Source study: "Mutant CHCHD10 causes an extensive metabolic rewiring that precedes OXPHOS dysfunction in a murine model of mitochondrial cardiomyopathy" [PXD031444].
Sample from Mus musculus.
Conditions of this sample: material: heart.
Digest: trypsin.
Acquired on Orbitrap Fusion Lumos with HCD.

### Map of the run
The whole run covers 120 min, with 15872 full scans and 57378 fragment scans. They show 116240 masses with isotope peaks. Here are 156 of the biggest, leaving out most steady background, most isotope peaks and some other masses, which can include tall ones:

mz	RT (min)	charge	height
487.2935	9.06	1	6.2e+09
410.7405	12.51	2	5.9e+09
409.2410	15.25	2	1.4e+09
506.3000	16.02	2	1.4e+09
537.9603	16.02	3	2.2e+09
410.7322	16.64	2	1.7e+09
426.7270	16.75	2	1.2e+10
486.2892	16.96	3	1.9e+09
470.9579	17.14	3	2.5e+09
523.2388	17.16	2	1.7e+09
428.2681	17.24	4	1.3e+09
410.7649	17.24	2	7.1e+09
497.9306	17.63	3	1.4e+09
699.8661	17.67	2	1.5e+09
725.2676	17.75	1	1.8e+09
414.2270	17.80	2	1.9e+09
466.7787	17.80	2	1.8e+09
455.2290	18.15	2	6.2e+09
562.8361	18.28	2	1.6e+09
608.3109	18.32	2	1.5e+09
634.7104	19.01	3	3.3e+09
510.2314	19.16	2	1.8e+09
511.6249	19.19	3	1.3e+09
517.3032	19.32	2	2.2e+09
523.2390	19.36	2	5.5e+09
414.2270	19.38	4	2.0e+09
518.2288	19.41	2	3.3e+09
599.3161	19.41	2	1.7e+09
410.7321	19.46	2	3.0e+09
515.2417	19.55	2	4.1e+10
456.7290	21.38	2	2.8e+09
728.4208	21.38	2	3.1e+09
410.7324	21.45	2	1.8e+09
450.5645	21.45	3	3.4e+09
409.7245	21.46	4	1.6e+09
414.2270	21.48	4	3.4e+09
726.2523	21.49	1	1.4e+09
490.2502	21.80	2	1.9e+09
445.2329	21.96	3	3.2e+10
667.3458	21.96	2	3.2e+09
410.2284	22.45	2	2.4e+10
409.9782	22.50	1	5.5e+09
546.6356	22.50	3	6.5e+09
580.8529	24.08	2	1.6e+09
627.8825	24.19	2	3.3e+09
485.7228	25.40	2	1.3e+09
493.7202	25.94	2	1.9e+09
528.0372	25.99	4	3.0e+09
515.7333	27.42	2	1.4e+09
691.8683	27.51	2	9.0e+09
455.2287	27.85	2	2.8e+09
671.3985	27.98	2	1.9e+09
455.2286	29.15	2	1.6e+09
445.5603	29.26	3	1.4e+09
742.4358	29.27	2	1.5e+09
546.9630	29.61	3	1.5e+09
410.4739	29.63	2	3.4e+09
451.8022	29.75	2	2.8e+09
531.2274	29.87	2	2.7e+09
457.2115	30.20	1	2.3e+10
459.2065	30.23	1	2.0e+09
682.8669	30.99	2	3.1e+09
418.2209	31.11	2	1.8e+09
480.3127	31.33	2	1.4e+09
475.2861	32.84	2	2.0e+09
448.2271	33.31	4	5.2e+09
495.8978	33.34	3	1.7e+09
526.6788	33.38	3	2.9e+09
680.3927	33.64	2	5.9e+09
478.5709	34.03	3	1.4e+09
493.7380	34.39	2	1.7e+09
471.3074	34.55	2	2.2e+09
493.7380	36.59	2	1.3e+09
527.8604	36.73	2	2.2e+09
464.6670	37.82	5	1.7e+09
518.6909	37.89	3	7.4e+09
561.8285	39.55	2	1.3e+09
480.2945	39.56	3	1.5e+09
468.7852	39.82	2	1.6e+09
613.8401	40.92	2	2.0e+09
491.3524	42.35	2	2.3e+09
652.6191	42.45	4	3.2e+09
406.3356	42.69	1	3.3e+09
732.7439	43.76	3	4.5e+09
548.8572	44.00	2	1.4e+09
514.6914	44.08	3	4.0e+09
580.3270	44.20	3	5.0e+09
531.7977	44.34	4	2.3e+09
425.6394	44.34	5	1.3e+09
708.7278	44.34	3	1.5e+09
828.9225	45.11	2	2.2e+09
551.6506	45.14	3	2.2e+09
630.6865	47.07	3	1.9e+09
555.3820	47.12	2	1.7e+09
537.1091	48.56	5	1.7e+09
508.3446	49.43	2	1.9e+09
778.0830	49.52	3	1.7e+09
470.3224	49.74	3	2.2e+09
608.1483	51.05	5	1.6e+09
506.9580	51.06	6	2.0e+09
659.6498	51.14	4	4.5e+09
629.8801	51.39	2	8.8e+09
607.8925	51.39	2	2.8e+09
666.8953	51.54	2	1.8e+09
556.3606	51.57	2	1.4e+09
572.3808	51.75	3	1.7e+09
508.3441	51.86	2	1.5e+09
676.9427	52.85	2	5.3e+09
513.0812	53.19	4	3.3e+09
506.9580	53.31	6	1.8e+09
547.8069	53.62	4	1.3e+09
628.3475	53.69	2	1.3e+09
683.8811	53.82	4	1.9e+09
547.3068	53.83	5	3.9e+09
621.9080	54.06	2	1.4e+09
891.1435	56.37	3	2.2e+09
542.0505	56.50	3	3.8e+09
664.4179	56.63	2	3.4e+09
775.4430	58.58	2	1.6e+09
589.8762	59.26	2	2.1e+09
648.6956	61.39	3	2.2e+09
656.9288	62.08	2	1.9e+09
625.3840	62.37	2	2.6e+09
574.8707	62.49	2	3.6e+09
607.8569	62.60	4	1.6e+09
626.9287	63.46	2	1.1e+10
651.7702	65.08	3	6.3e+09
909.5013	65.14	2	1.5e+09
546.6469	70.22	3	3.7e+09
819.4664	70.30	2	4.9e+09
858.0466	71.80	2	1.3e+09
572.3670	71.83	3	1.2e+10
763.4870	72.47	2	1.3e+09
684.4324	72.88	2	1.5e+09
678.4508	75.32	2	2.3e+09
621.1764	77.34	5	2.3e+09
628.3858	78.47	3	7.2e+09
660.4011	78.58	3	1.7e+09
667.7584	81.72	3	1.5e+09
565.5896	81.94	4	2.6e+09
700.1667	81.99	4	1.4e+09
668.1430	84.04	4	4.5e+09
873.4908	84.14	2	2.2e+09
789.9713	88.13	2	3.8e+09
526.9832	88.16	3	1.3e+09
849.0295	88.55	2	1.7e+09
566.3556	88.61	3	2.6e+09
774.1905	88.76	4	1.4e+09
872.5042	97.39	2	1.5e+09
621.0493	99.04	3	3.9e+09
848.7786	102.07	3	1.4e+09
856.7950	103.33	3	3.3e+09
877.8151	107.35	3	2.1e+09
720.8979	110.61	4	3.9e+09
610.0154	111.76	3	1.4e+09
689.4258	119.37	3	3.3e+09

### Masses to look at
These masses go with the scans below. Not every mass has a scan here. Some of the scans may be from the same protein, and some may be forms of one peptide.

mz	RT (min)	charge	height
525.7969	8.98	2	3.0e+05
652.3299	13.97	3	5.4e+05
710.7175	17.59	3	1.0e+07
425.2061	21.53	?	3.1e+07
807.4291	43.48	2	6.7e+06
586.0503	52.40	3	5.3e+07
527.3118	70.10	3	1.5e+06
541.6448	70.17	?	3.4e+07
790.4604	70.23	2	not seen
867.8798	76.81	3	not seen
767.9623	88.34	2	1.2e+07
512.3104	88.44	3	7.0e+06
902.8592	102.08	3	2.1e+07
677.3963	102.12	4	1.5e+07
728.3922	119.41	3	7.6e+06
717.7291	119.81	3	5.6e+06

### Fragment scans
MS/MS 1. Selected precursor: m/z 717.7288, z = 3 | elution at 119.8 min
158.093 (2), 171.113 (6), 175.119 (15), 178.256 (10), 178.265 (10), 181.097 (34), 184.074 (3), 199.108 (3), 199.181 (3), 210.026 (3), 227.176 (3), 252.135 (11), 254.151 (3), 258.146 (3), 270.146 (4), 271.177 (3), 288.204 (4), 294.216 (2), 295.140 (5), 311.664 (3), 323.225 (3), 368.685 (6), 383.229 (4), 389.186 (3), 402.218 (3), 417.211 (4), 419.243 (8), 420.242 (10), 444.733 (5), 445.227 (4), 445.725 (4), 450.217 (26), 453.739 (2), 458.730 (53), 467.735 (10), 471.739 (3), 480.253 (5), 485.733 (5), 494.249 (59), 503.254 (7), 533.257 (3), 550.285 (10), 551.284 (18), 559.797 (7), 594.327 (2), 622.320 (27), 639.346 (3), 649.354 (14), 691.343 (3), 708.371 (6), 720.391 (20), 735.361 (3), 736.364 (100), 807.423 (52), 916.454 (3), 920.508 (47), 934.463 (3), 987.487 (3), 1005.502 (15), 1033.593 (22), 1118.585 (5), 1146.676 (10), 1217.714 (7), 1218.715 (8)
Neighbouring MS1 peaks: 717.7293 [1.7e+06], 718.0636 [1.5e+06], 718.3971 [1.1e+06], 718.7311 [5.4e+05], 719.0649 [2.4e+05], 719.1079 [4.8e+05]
Likeliest peptide: (+304.21)-DMANPTALLLSAVMMLR
Probability: 0.99
Competing matches: n/a
Source protein: Isocitrate dehydrogenase [NAD] subunit alpha, mitochondrial (Idh3a, Q9D6R2)
Labelled peaks: 158.093 (y1-NH3) | 171.113 (internal AV) | 175.119 (y1) | 181.097 (internal PT-H2O) | 199.108 (internal PT) | 199.181 (internal LL-CO) | 227.176 (internal LL) | 252.135 (internal PTA-H2O) | 258.146 (internal SAV) | 270.146 (internal PTA) | 271.177 (y2-NH3) | 288.204 (y2) | 383.229 (internal PTAL) | 389.186 (internal SAVM) | 402.218 (y3-NH3) | 419.243 (y3) | 420.242 (b1) | 533.257 (y4-NH3) | 550.285 (y4) | 551.284 (b2) | 594.327 (a3) | 622.320 (b3) | 649.354 (y5) | 708.371 (a4) | 720.391 (y6) | 736.364 (b4) | 807.423 (y7) | 916.454 (b6-H2O) | 920.508 (y8) | 934.463 (b6) | 987.487 (b7-H2O) | 1005.502 (b7) | 1033.593 (y9) | 1118.585 (b8) | 1146.676 (y10) | 1217.714 (y11) | 1218.715 (y11+i)

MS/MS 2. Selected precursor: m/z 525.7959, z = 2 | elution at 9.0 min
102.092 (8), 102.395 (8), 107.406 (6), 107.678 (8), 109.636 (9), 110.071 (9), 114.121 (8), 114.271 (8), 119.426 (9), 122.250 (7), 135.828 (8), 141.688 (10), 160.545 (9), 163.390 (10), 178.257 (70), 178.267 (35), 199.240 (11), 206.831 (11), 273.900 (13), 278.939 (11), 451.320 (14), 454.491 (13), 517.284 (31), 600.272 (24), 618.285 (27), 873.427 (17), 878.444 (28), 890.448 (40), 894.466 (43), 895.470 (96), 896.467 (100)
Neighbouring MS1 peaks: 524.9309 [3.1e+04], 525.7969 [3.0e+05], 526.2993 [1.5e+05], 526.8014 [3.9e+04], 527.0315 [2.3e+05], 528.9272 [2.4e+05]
Likeliest peptide: unknown

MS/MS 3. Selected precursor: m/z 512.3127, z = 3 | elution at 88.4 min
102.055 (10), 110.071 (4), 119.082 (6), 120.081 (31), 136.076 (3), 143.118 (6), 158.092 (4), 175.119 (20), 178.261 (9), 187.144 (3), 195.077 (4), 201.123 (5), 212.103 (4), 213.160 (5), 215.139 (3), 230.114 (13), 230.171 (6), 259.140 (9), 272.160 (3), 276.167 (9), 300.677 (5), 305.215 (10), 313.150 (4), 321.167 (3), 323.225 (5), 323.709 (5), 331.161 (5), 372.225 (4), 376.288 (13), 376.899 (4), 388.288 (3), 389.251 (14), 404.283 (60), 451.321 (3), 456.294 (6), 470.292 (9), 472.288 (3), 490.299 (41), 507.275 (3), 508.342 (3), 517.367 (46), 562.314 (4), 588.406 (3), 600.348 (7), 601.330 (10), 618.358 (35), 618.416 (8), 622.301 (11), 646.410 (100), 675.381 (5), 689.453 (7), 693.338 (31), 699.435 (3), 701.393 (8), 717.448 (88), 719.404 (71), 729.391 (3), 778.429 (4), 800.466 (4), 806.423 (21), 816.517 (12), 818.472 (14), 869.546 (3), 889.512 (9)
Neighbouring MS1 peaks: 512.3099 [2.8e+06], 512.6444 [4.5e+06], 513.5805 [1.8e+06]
Likeliest peptide: (+304.21)-VLEAVTQTLTR
Probability: 0.90
Competing matches: n/a
Source protein: Ectonucleoside triphosphate diphosphohydrolase 2 (Entpd2, O55026)
Labelled peaks: 102.055 (E immonium) | 158.092 (y1-NH3) | 175.119 (y1) | 187.144 (internal TL-CO) | 201.123 (internal VT) | 212.103 (internal TQ-H2O) | 215.139 (internal TL) | 230.114 (internal TQ) | 259.140 (y2-NH3) | 272.160 (internal AVT) | 276.167 (y2) | 300.677 (y5-H2O^2) | 305.215 (cleaved tag) | 313.150 (internal TQT-H2O) | 331.161 (internal TQT) | 372.225 (y3-NH3) | 376.288 (a1) | 389.251 (y3) | 404.283 (b1) | 472.288 (y4-H2O) | 490.299 (y4) | 517.367 (b2) | 600.348 (y5-H2O) | 601.330 (y5-NH3) | 618.358 (y5) | 618.416 (a3) | 646.410 (b3) | 689.453 (a4) | 699.435 (b4-H2O) | 701.393 (y6-H2O) | 717.448 (b4) | 719.404 (y6) | 800.466 (y7-H2O) | 816.517 (b5) | 818.472 (y7) | 889.512 (y8)

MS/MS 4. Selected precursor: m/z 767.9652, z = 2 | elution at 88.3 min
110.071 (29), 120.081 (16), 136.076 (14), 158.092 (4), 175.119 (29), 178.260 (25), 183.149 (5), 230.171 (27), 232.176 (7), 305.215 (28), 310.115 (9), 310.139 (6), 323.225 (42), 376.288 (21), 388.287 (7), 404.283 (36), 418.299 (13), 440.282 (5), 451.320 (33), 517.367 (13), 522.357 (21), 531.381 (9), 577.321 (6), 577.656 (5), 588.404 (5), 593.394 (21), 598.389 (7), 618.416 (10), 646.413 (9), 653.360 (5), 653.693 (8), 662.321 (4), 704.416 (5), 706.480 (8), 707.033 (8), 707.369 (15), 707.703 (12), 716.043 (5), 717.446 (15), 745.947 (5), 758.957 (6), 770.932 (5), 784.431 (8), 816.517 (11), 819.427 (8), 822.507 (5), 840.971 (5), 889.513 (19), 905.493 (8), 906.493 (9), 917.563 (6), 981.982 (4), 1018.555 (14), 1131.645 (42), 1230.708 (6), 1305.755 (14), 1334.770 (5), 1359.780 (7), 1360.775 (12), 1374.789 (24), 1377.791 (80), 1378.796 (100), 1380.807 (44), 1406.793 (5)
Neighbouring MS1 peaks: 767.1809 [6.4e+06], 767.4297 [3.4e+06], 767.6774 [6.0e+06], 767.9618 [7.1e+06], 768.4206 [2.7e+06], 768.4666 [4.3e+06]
The same neutral mass as scan 3, at another charge and at about the same time. Shared peaks include scan 3's b1, b2, b3, b4, b5, y1 and y8.
Likeliest peptide: (+304.21)-VLEAVTQTLTR
Probability: 0.99
Competing matches: n/a
Source protein: Ectonucleoside triphosphate diphosphohydrolase 2 (Entpd2, O55026)
Labelled peaks: 158.092 (y1-NH3) | 175.119 (y1) | 305.215 (cleaved tag) | 376.288 (a1) | 404.283 (b1) | 517.367 (b2) | 618.416 (a3) | 646.413 (b3) | 717.446 (b4) | 758.957 (parent-H2O^2) | 816.517 (b5) | 889.513 (y8) | 917.563 (b6) | 1018.555 (y9) | 1131.645 (y10)

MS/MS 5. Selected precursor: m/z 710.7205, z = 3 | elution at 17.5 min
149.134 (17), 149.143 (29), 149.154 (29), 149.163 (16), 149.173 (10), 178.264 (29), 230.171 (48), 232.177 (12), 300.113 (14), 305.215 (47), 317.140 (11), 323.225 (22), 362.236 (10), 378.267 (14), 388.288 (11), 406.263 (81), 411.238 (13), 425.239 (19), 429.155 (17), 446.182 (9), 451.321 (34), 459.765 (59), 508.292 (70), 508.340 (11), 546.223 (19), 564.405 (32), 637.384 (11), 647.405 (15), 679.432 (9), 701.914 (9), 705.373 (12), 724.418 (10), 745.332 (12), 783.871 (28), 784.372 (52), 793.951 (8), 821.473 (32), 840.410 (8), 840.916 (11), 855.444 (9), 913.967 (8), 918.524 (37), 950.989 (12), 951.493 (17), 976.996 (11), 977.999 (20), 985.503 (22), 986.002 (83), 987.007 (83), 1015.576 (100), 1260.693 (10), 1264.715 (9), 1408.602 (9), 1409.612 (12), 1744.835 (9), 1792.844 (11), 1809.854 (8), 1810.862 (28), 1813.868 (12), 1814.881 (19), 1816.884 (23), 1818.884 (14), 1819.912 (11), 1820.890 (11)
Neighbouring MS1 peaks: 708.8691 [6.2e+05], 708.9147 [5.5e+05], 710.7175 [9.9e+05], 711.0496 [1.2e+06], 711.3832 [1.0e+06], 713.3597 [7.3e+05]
Likeliest peptide: C(+57.02)REVAENC(+57.02)K(+304.21)DIK(+304.21)
Probability: 0.75
Competing matches: other (prob. 0.25)
Source protein: Isocitrate dehydrogenase [NAD] subunit alpha, mitochondrial (Idh3a, Q9D6R2), if the peptide is right
Labelled peaks: 300.113 (b2-NH3) | 305.215 (cleaved tag) | 317.140 (b2) | 429.155 (b3-NH3) | 446.182 (b3) | 451.321 (y1) | 564.405 (y2) | 679.432 (y3) | 745.332 (b6) | 783.871 (b10^2) | 784.372 (b10^2+i) | 840.410 (b11^2) | 840.916 (b11^2+i)

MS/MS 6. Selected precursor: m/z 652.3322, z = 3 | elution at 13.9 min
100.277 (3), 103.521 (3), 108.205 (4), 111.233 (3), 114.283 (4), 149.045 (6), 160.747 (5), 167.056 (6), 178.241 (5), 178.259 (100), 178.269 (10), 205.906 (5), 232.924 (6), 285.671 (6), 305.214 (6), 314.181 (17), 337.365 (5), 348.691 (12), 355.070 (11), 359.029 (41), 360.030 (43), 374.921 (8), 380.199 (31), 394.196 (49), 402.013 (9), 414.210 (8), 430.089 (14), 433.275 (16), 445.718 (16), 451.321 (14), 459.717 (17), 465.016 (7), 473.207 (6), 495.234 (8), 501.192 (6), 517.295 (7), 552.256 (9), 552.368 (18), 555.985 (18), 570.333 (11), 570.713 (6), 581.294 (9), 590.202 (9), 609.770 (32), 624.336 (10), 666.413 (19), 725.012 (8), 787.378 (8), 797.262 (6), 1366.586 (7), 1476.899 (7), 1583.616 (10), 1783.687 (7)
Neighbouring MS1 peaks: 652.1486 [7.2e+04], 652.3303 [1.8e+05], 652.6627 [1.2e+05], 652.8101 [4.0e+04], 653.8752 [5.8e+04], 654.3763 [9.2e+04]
Likeliest peptide: (+304.21)-QHGC(+57.02)MANDANTK(+304.21)
Probability: 0.99
Competing matches: n/a
Source protein: ADP-ribosylation factor GTPase-activating protein 2 (Arfgap2, Q99K28)
Labelled peaks: 285.671 (b2^2) | 305.214 (cleaved tag) | 314.181 (b3^2) | 394.196 (b4^2) | 433.275 (b1) | 451.321 (y1) | 459.717 (b5^2) | 495.234 (b6^2) | 552.256 (b7^2) | 552.368 (y2) | 570.333 (b2) | 609.770 (b8^2) | 666.413 (y3) | 787.378 (b4)

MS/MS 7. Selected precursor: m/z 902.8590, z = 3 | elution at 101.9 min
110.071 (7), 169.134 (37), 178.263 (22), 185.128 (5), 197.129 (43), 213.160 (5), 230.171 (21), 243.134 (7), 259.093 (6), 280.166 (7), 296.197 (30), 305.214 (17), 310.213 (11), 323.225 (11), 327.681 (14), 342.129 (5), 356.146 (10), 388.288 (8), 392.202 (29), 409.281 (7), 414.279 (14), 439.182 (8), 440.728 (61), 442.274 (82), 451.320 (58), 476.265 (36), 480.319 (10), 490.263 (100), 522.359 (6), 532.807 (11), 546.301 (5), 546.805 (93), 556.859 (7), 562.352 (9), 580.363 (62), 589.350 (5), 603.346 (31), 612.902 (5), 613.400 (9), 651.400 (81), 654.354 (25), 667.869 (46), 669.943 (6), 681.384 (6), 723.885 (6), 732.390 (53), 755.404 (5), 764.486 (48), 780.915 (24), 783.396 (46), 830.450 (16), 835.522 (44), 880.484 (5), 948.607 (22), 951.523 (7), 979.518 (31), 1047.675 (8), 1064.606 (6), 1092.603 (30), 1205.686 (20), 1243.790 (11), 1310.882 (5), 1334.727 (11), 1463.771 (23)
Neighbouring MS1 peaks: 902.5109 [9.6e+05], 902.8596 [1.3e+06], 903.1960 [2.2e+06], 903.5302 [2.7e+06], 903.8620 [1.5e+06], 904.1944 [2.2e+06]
Likeliest peptide: (+304.21)-HPDEPVLLEEPVVLALAEK(+304.21)
Probability: 0.99
Competing matches: n/a
Source protein: Aldo-keto reductase family 1 member A1 (Akr1a1, Q9JII6)
Labelled peaks: 110.071 (H immonium) | 169.134 (internal PV-CO) | 185.128 (internal LA) | 197.129 (internal PV) | 213.160 (internal VL) | 243.134 (internal LE) | 259.093 (internal EE) | 296.197 (internal PVV) | 305.214 (cleaved tag) | 310.213 (internal PVL) | 327.681 (b3^2) | 342.129 (internal PDE) | 356.146 (internal EEP) | 392.202 (b4^2) | 409.281 (internal PVVL) | 414.279 (a1) | 439.182 (internal PDEP) | 440.728 (b5^2) | 442.274 (b1) | 451.320 (y1) | 480.319 (internal PVVLA) | 490.263 (b6^2) | 546.805 (b7^2) | 562.352 (y2-H2O) | 580.363 (y2) | 603.346 (b8^2) | 613.400 (y9-H2O^2) | 651.400 (y3) | 654.354 (b3) | 667.869 (b9^2) | 681.384 (internal PVLLEE) | 732.390 (b10^2) | 755.404 (a4) | 764.486 (y4) | 780.915 (b11^2) | 783.396 (b4) | 830.450 (b12^2) | 835.522 (y5) | 948.607 (y6) | 951.523 (a6) | 979.518 (b6) | 1047.675 (y7) | 1064.606 (a7) | 1092.603 (b7) | 1205.686 (b8) | 1243.790 (y9) | 1334.727 (b9) | 1463.771 (b10)

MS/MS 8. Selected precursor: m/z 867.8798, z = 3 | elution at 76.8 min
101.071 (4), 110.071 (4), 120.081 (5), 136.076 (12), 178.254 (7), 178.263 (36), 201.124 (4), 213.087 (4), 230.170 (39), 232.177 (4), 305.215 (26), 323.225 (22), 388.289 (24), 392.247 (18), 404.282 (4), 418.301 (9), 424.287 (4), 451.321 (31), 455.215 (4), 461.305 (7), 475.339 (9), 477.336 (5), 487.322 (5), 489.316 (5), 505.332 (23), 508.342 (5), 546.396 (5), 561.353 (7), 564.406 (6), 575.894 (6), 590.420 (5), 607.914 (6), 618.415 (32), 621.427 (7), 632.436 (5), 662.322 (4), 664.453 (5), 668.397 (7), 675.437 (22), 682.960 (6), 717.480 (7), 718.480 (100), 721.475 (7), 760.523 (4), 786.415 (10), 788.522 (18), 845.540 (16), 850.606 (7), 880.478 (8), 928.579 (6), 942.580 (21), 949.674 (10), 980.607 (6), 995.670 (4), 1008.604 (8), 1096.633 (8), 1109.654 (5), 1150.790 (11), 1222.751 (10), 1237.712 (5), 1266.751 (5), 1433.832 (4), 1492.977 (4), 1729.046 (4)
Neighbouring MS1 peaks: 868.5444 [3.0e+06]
Likeliest peptide: unknown

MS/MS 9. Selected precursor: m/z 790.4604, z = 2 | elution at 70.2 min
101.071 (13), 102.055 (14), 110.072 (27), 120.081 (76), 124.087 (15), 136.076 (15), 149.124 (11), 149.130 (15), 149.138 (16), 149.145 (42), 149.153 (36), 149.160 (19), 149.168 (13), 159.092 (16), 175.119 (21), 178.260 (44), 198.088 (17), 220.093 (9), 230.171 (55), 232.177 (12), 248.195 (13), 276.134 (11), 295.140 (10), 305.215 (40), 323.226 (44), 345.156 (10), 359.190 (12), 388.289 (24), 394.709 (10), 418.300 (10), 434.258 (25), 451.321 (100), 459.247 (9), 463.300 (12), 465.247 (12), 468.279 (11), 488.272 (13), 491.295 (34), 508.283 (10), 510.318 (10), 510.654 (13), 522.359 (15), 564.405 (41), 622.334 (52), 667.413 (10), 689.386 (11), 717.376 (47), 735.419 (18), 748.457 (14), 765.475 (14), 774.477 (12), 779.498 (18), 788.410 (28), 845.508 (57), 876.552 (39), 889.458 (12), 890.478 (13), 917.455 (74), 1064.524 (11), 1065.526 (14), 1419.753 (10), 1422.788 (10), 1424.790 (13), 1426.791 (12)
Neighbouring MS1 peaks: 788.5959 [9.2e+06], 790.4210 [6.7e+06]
Likeliest peptide: (+304.21)-WMIPPEAK(+304.21)
Probability: 0.99
Competing matches: n/a
Source protein: Isocitrate dehydrogenase [NAD] subunit alpha, mitochondrial (Idh3a, Q9D6R2)
Labelled peaks: 102.055 (E immonium) | 159.092 (W immonium) | 305.215 (cleaved tag) | 451.321 (y1) | 463.300 (a1) | 491.295 (b1) | 522.359 (y2) | 622.334 (b2) | 735.419 (b3) | 748.457 (y4) | 845.508 (y5)

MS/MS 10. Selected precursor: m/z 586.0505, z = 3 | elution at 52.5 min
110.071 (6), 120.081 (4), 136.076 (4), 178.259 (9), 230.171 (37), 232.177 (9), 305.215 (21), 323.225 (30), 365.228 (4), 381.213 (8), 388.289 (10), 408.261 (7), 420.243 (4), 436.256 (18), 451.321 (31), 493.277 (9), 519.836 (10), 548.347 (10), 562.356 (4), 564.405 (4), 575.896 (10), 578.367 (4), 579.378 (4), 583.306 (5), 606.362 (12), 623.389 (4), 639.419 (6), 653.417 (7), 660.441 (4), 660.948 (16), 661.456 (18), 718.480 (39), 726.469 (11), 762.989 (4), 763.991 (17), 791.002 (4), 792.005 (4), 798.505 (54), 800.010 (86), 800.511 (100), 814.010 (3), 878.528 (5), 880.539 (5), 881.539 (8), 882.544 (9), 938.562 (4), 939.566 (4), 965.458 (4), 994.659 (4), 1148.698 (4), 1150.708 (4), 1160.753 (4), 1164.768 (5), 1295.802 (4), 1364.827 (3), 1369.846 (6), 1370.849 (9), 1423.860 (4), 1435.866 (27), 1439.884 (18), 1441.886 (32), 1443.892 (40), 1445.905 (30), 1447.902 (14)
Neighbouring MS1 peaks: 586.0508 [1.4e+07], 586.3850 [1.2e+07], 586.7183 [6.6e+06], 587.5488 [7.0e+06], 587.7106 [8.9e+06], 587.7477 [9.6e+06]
Likeliest peptide: (+304.21)-MGLK(+304.21)GPLK(+304.21)
Probability: 0.99
Competing matches: n/a
Source protein: Isocitrate dehydrogenase [NAD] subunit alpha, mitochondrial (Idh3a, Q9D6R2)
Labelled peaks: 305.215 (cleaved tag) | 408.261 (a1) | 436.256 (b1) | 451.321 (y1) | 493.277 (b2) | 519.836 (b4^2) | 548.347 (b5^2) | 564.405 (y2) | 575.896 (y5^2) | 578.367 (a3) | 606.362 (b3) | 653.417 (b7^2) | 660.441 (internal GLK(+304.21)G) | 660.948 (y7^2) | 661.456 (y3) | 718.480 (y4)

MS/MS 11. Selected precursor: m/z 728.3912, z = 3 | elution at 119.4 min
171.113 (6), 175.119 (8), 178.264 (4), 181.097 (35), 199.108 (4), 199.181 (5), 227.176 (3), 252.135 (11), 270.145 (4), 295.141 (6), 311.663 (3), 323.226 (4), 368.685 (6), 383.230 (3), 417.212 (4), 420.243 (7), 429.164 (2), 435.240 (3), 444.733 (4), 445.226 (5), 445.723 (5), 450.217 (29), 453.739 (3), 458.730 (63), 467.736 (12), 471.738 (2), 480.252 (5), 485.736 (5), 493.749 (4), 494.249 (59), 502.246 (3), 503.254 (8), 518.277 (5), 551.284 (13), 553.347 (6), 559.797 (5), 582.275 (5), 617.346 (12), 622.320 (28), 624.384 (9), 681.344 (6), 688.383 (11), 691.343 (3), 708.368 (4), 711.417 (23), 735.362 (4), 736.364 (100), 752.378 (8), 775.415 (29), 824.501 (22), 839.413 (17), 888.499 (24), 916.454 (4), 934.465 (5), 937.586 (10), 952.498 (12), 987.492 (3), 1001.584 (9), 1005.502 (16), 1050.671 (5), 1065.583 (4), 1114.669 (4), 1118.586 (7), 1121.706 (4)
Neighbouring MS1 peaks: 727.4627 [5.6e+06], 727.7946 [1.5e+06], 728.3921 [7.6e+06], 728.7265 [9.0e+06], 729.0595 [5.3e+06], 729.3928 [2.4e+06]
Against scan 1, the neutral mass is about 31.99 Da heavier. The peaks in common include that scan's b1, b2, b3, b4, b6, b7, b8 and y1. Moved by the same mass: that scan's y4 to 582.275, y5 to 681.344, y6 to 752.378, y7 to 839.413, y8 to 952.498.
Likeliest peptide: (+304.21)-DMANPTALLLSAVM(+15.99)M(+15.99)LR
Probability: 0.99
Competing matches: n/a
Source protein: Isocitrate dehydrogenase [NAD] subunit alpha, mitochondrial (Idh3a, Q9D6R2)
Labelled peaks: 175.119 (y1) | 252.135 (internal PTA-H2O) | 270.145 (internal PTA) | 383.230 (internal PTAL) | 420.243 (b1) | 435.240 (y3) | 518.277 (y4-CH4SO) | 551.284 (b2) | 582.275 (y4) | 617.346 (y5-CH4SO) | 622.320 (b3) | 681.344 (y5) | 688.383 (y6-CH4SO) | 708.368 (a4) | 735.362 (y6-NH3) | 736.364 (b4) | 752.378 (y6) | 775.415 (y7-CH4SO) | 839.413 (y7) | 888.499 (y8-CH4SO) | 916.454 (b6-H2O) | 934.465 (b6) | 952.498 (y8) | 987.492 (b7-H2O) | 1001.584 (y9-CH4SO) | 1005.502 (b7) | 1065.583 (y9) | 1114.669 (y10-CH4SO) | 1118.586 (b8)

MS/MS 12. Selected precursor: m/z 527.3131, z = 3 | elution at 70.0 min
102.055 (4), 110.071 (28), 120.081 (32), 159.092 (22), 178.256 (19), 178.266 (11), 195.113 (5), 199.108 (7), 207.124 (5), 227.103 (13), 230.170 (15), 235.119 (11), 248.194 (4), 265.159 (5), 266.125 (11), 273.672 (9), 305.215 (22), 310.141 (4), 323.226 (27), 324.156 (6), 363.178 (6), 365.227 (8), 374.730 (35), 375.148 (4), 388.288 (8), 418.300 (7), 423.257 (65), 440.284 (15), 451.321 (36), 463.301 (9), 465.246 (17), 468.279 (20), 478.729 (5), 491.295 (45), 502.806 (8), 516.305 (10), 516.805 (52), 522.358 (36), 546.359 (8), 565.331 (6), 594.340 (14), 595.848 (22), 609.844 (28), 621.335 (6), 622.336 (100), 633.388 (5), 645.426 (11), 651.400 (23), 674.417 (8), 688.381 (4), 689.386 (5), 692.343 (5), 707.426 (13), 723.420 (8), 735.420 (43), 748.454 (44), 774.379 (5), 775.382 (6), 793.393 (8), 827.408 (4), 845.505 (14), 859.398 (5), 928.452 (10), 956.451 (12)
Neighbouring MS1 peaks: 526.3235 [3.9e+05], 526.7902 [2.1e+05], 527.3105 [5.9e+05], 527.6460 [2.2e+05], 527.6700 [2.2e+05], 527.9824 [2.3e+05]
The same neutral mass as scan 9, at another charge and at about the same time. Shared peaks include scan 9's b1, b2, b3, y1, y2, y4 and y5.
Likeliest peptide: (+304.21)-WMIPPEAK(+304.21)
Probability: 0.99
Competing matches: n/a
Source protein: Isocitrate dehydrogenase [NAD] subunit alpha, mitochondrial (Idh3a, Q9D6R2)
Labelled peaks: 102.055 (E immonium) | 159.092 (W immonium) | 195.113 (internal PP) | 199.108 (internal PE-CO) | 227.103 (internal PE) | 305.215 (cleaved tag) | 324.156 (internal PPE) | 374.730 (y4^2) | 423.257 (y5^2) | 451.321 (y1) | 463.301 (a1) | 491.295 (b1) | 522.358 (y2) | 594.340 (a2) | 622.336 (b2) | 633.388 (y3-H2O) | 651.400 (y3) | 707.426 (a3) | 735.420 (b3) | 748.454 (y4) | 845.505 (y5)

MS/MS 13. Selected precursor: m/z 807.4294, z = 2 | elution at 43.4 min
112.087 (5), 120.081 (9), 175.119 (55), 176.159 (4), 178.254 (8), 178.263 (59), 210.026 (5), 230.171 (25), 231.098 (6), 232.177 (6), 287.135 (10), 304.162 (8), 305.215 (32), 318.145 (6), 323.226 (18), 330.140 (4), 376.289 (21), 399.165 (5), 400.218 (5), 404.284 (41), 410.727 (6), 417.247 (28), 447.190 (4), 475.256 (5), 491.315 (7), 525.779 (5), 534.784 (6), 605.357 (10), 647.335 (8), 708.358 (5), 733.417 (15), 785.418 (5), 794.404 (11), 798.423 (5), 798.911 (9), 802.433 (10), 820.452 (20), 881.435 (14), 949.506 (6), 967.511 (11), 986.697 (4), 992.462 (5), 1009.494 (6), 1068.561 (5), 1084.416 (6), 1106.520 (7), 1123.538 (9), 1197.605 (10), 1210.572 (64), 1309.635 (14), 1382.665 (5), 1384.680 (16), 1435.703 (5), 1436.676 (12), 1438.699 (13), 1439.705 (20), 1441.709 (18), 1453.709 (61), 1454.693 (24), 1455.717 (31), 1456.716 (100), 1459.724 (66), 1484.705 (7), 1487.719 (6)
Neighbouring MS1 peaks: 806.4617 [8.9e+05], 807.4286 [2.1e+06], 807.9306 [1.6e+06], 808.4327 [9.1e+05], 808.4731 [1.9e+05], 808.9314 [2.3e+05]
Likeliest peptide: (+304.21)-VSNQSFTEIER
Probability: 0.99
Competing matches: n/a
Source protein: ADP-ribosylation factor GTPase-activating protein 2 (Arfgap2, Q99K28)
Labelled peaks: 112.087 (R-NH3 immonium) | 120.081 (F immonium) | 175.119 (y1) | 287.135 (y2-NH3) | 304.162 (y2) | 305.215 (cleaved tag) | 330.140 (internal SNQ) | 376.289 (a1) | 400.218 (y3-NH3) | 404.284 (b1) | 417.247 (y3) | 491.315 (b2) | 605.357 (b3) | 647.335 (y5) | 733.417 (b4) | 794.404 (y6) | 798.423 (parent-H2O^2) | 798.911 (parent-NH3^2) | 802.433 (b5-H2O) | 820.452 (b5) | 881.435 (y7) | 949.506 (b6-H2O) | 967.511 (b6) | 992.462 (y8-NH3) | 1009.494 (y8) | 1068.561 (b7) | 1106.520 (y9-NH3) | 1123.538 (y9) | 1197.605 (b8) | 1210.572 (y10)

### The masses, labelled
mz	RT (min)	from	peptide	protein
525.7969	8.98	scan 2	no label	-
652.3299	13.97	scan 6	(+304.21)-QHGC(+57.02)MANDANTK(+304.21)	Arfgap2
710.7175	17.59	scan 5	C(+57.02)REVAENC(+57.02)K(+304.21)DIK(+304.21) (uncertain)	Idh3a, if the peptide is right
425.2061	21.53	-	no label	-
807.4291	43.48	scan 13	(+304.21)-VSNQSFTEIER	Arfgap2
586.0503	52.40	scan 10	(+304.21)-MGLK(+304.21)GPLK(+304.21)	Idh3a
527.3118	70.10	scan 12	(+304.21)-WMIPPEAK(+304.21)	Idh3a
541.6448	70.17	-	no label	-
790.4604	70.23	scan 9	(+304.21)-WMIPPEAK(+304.21)	Idh3a
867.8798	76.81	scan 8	no label	-
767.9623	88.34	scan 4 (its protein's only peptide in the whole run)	(+304.21)-VLEAVTQTLTR	Entpd2 (rests on one peptide)
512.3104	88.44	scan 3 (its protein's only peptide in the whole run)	(+304.21)-VLEAVTQTLTR	Entpd2 (rests on one peptide)
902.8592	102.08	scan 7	(+304.21)-HPDEPVLLEEPVVLALAEK(+304.21)	Akr1a1
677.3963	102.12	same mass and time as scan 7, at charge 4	(+304.21)-HPDEPVLLEEPVVLALAEK(+304.21)	Akr1a1
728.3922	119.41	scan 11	(+304.21)-DMANPTALLLSAVM(+15.99)M(+15.99)LR	Idh3a
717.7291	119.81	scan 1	(+304.21)-DMANPTALLLSAVMMLR	Idh3a

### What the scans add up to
- Scans 1, 9, 10, 11 and 12: 3 peptides of Isocitrate dehydrogenase [NAD] subunit alpha, mitochondrial (Idh3a, Q9D6R2). These scans cover residues 78-85, 93-100 and 300-316 of its 366 residues. Scan 5 may belong here too.
- Scans 6 and 13: 2 peptides of ADP-ribosylation factor GTPase-activating protein 2 (Arfgap2, Q99K28). These scans cover residues 94-105 and 235-245 of its 520 residues.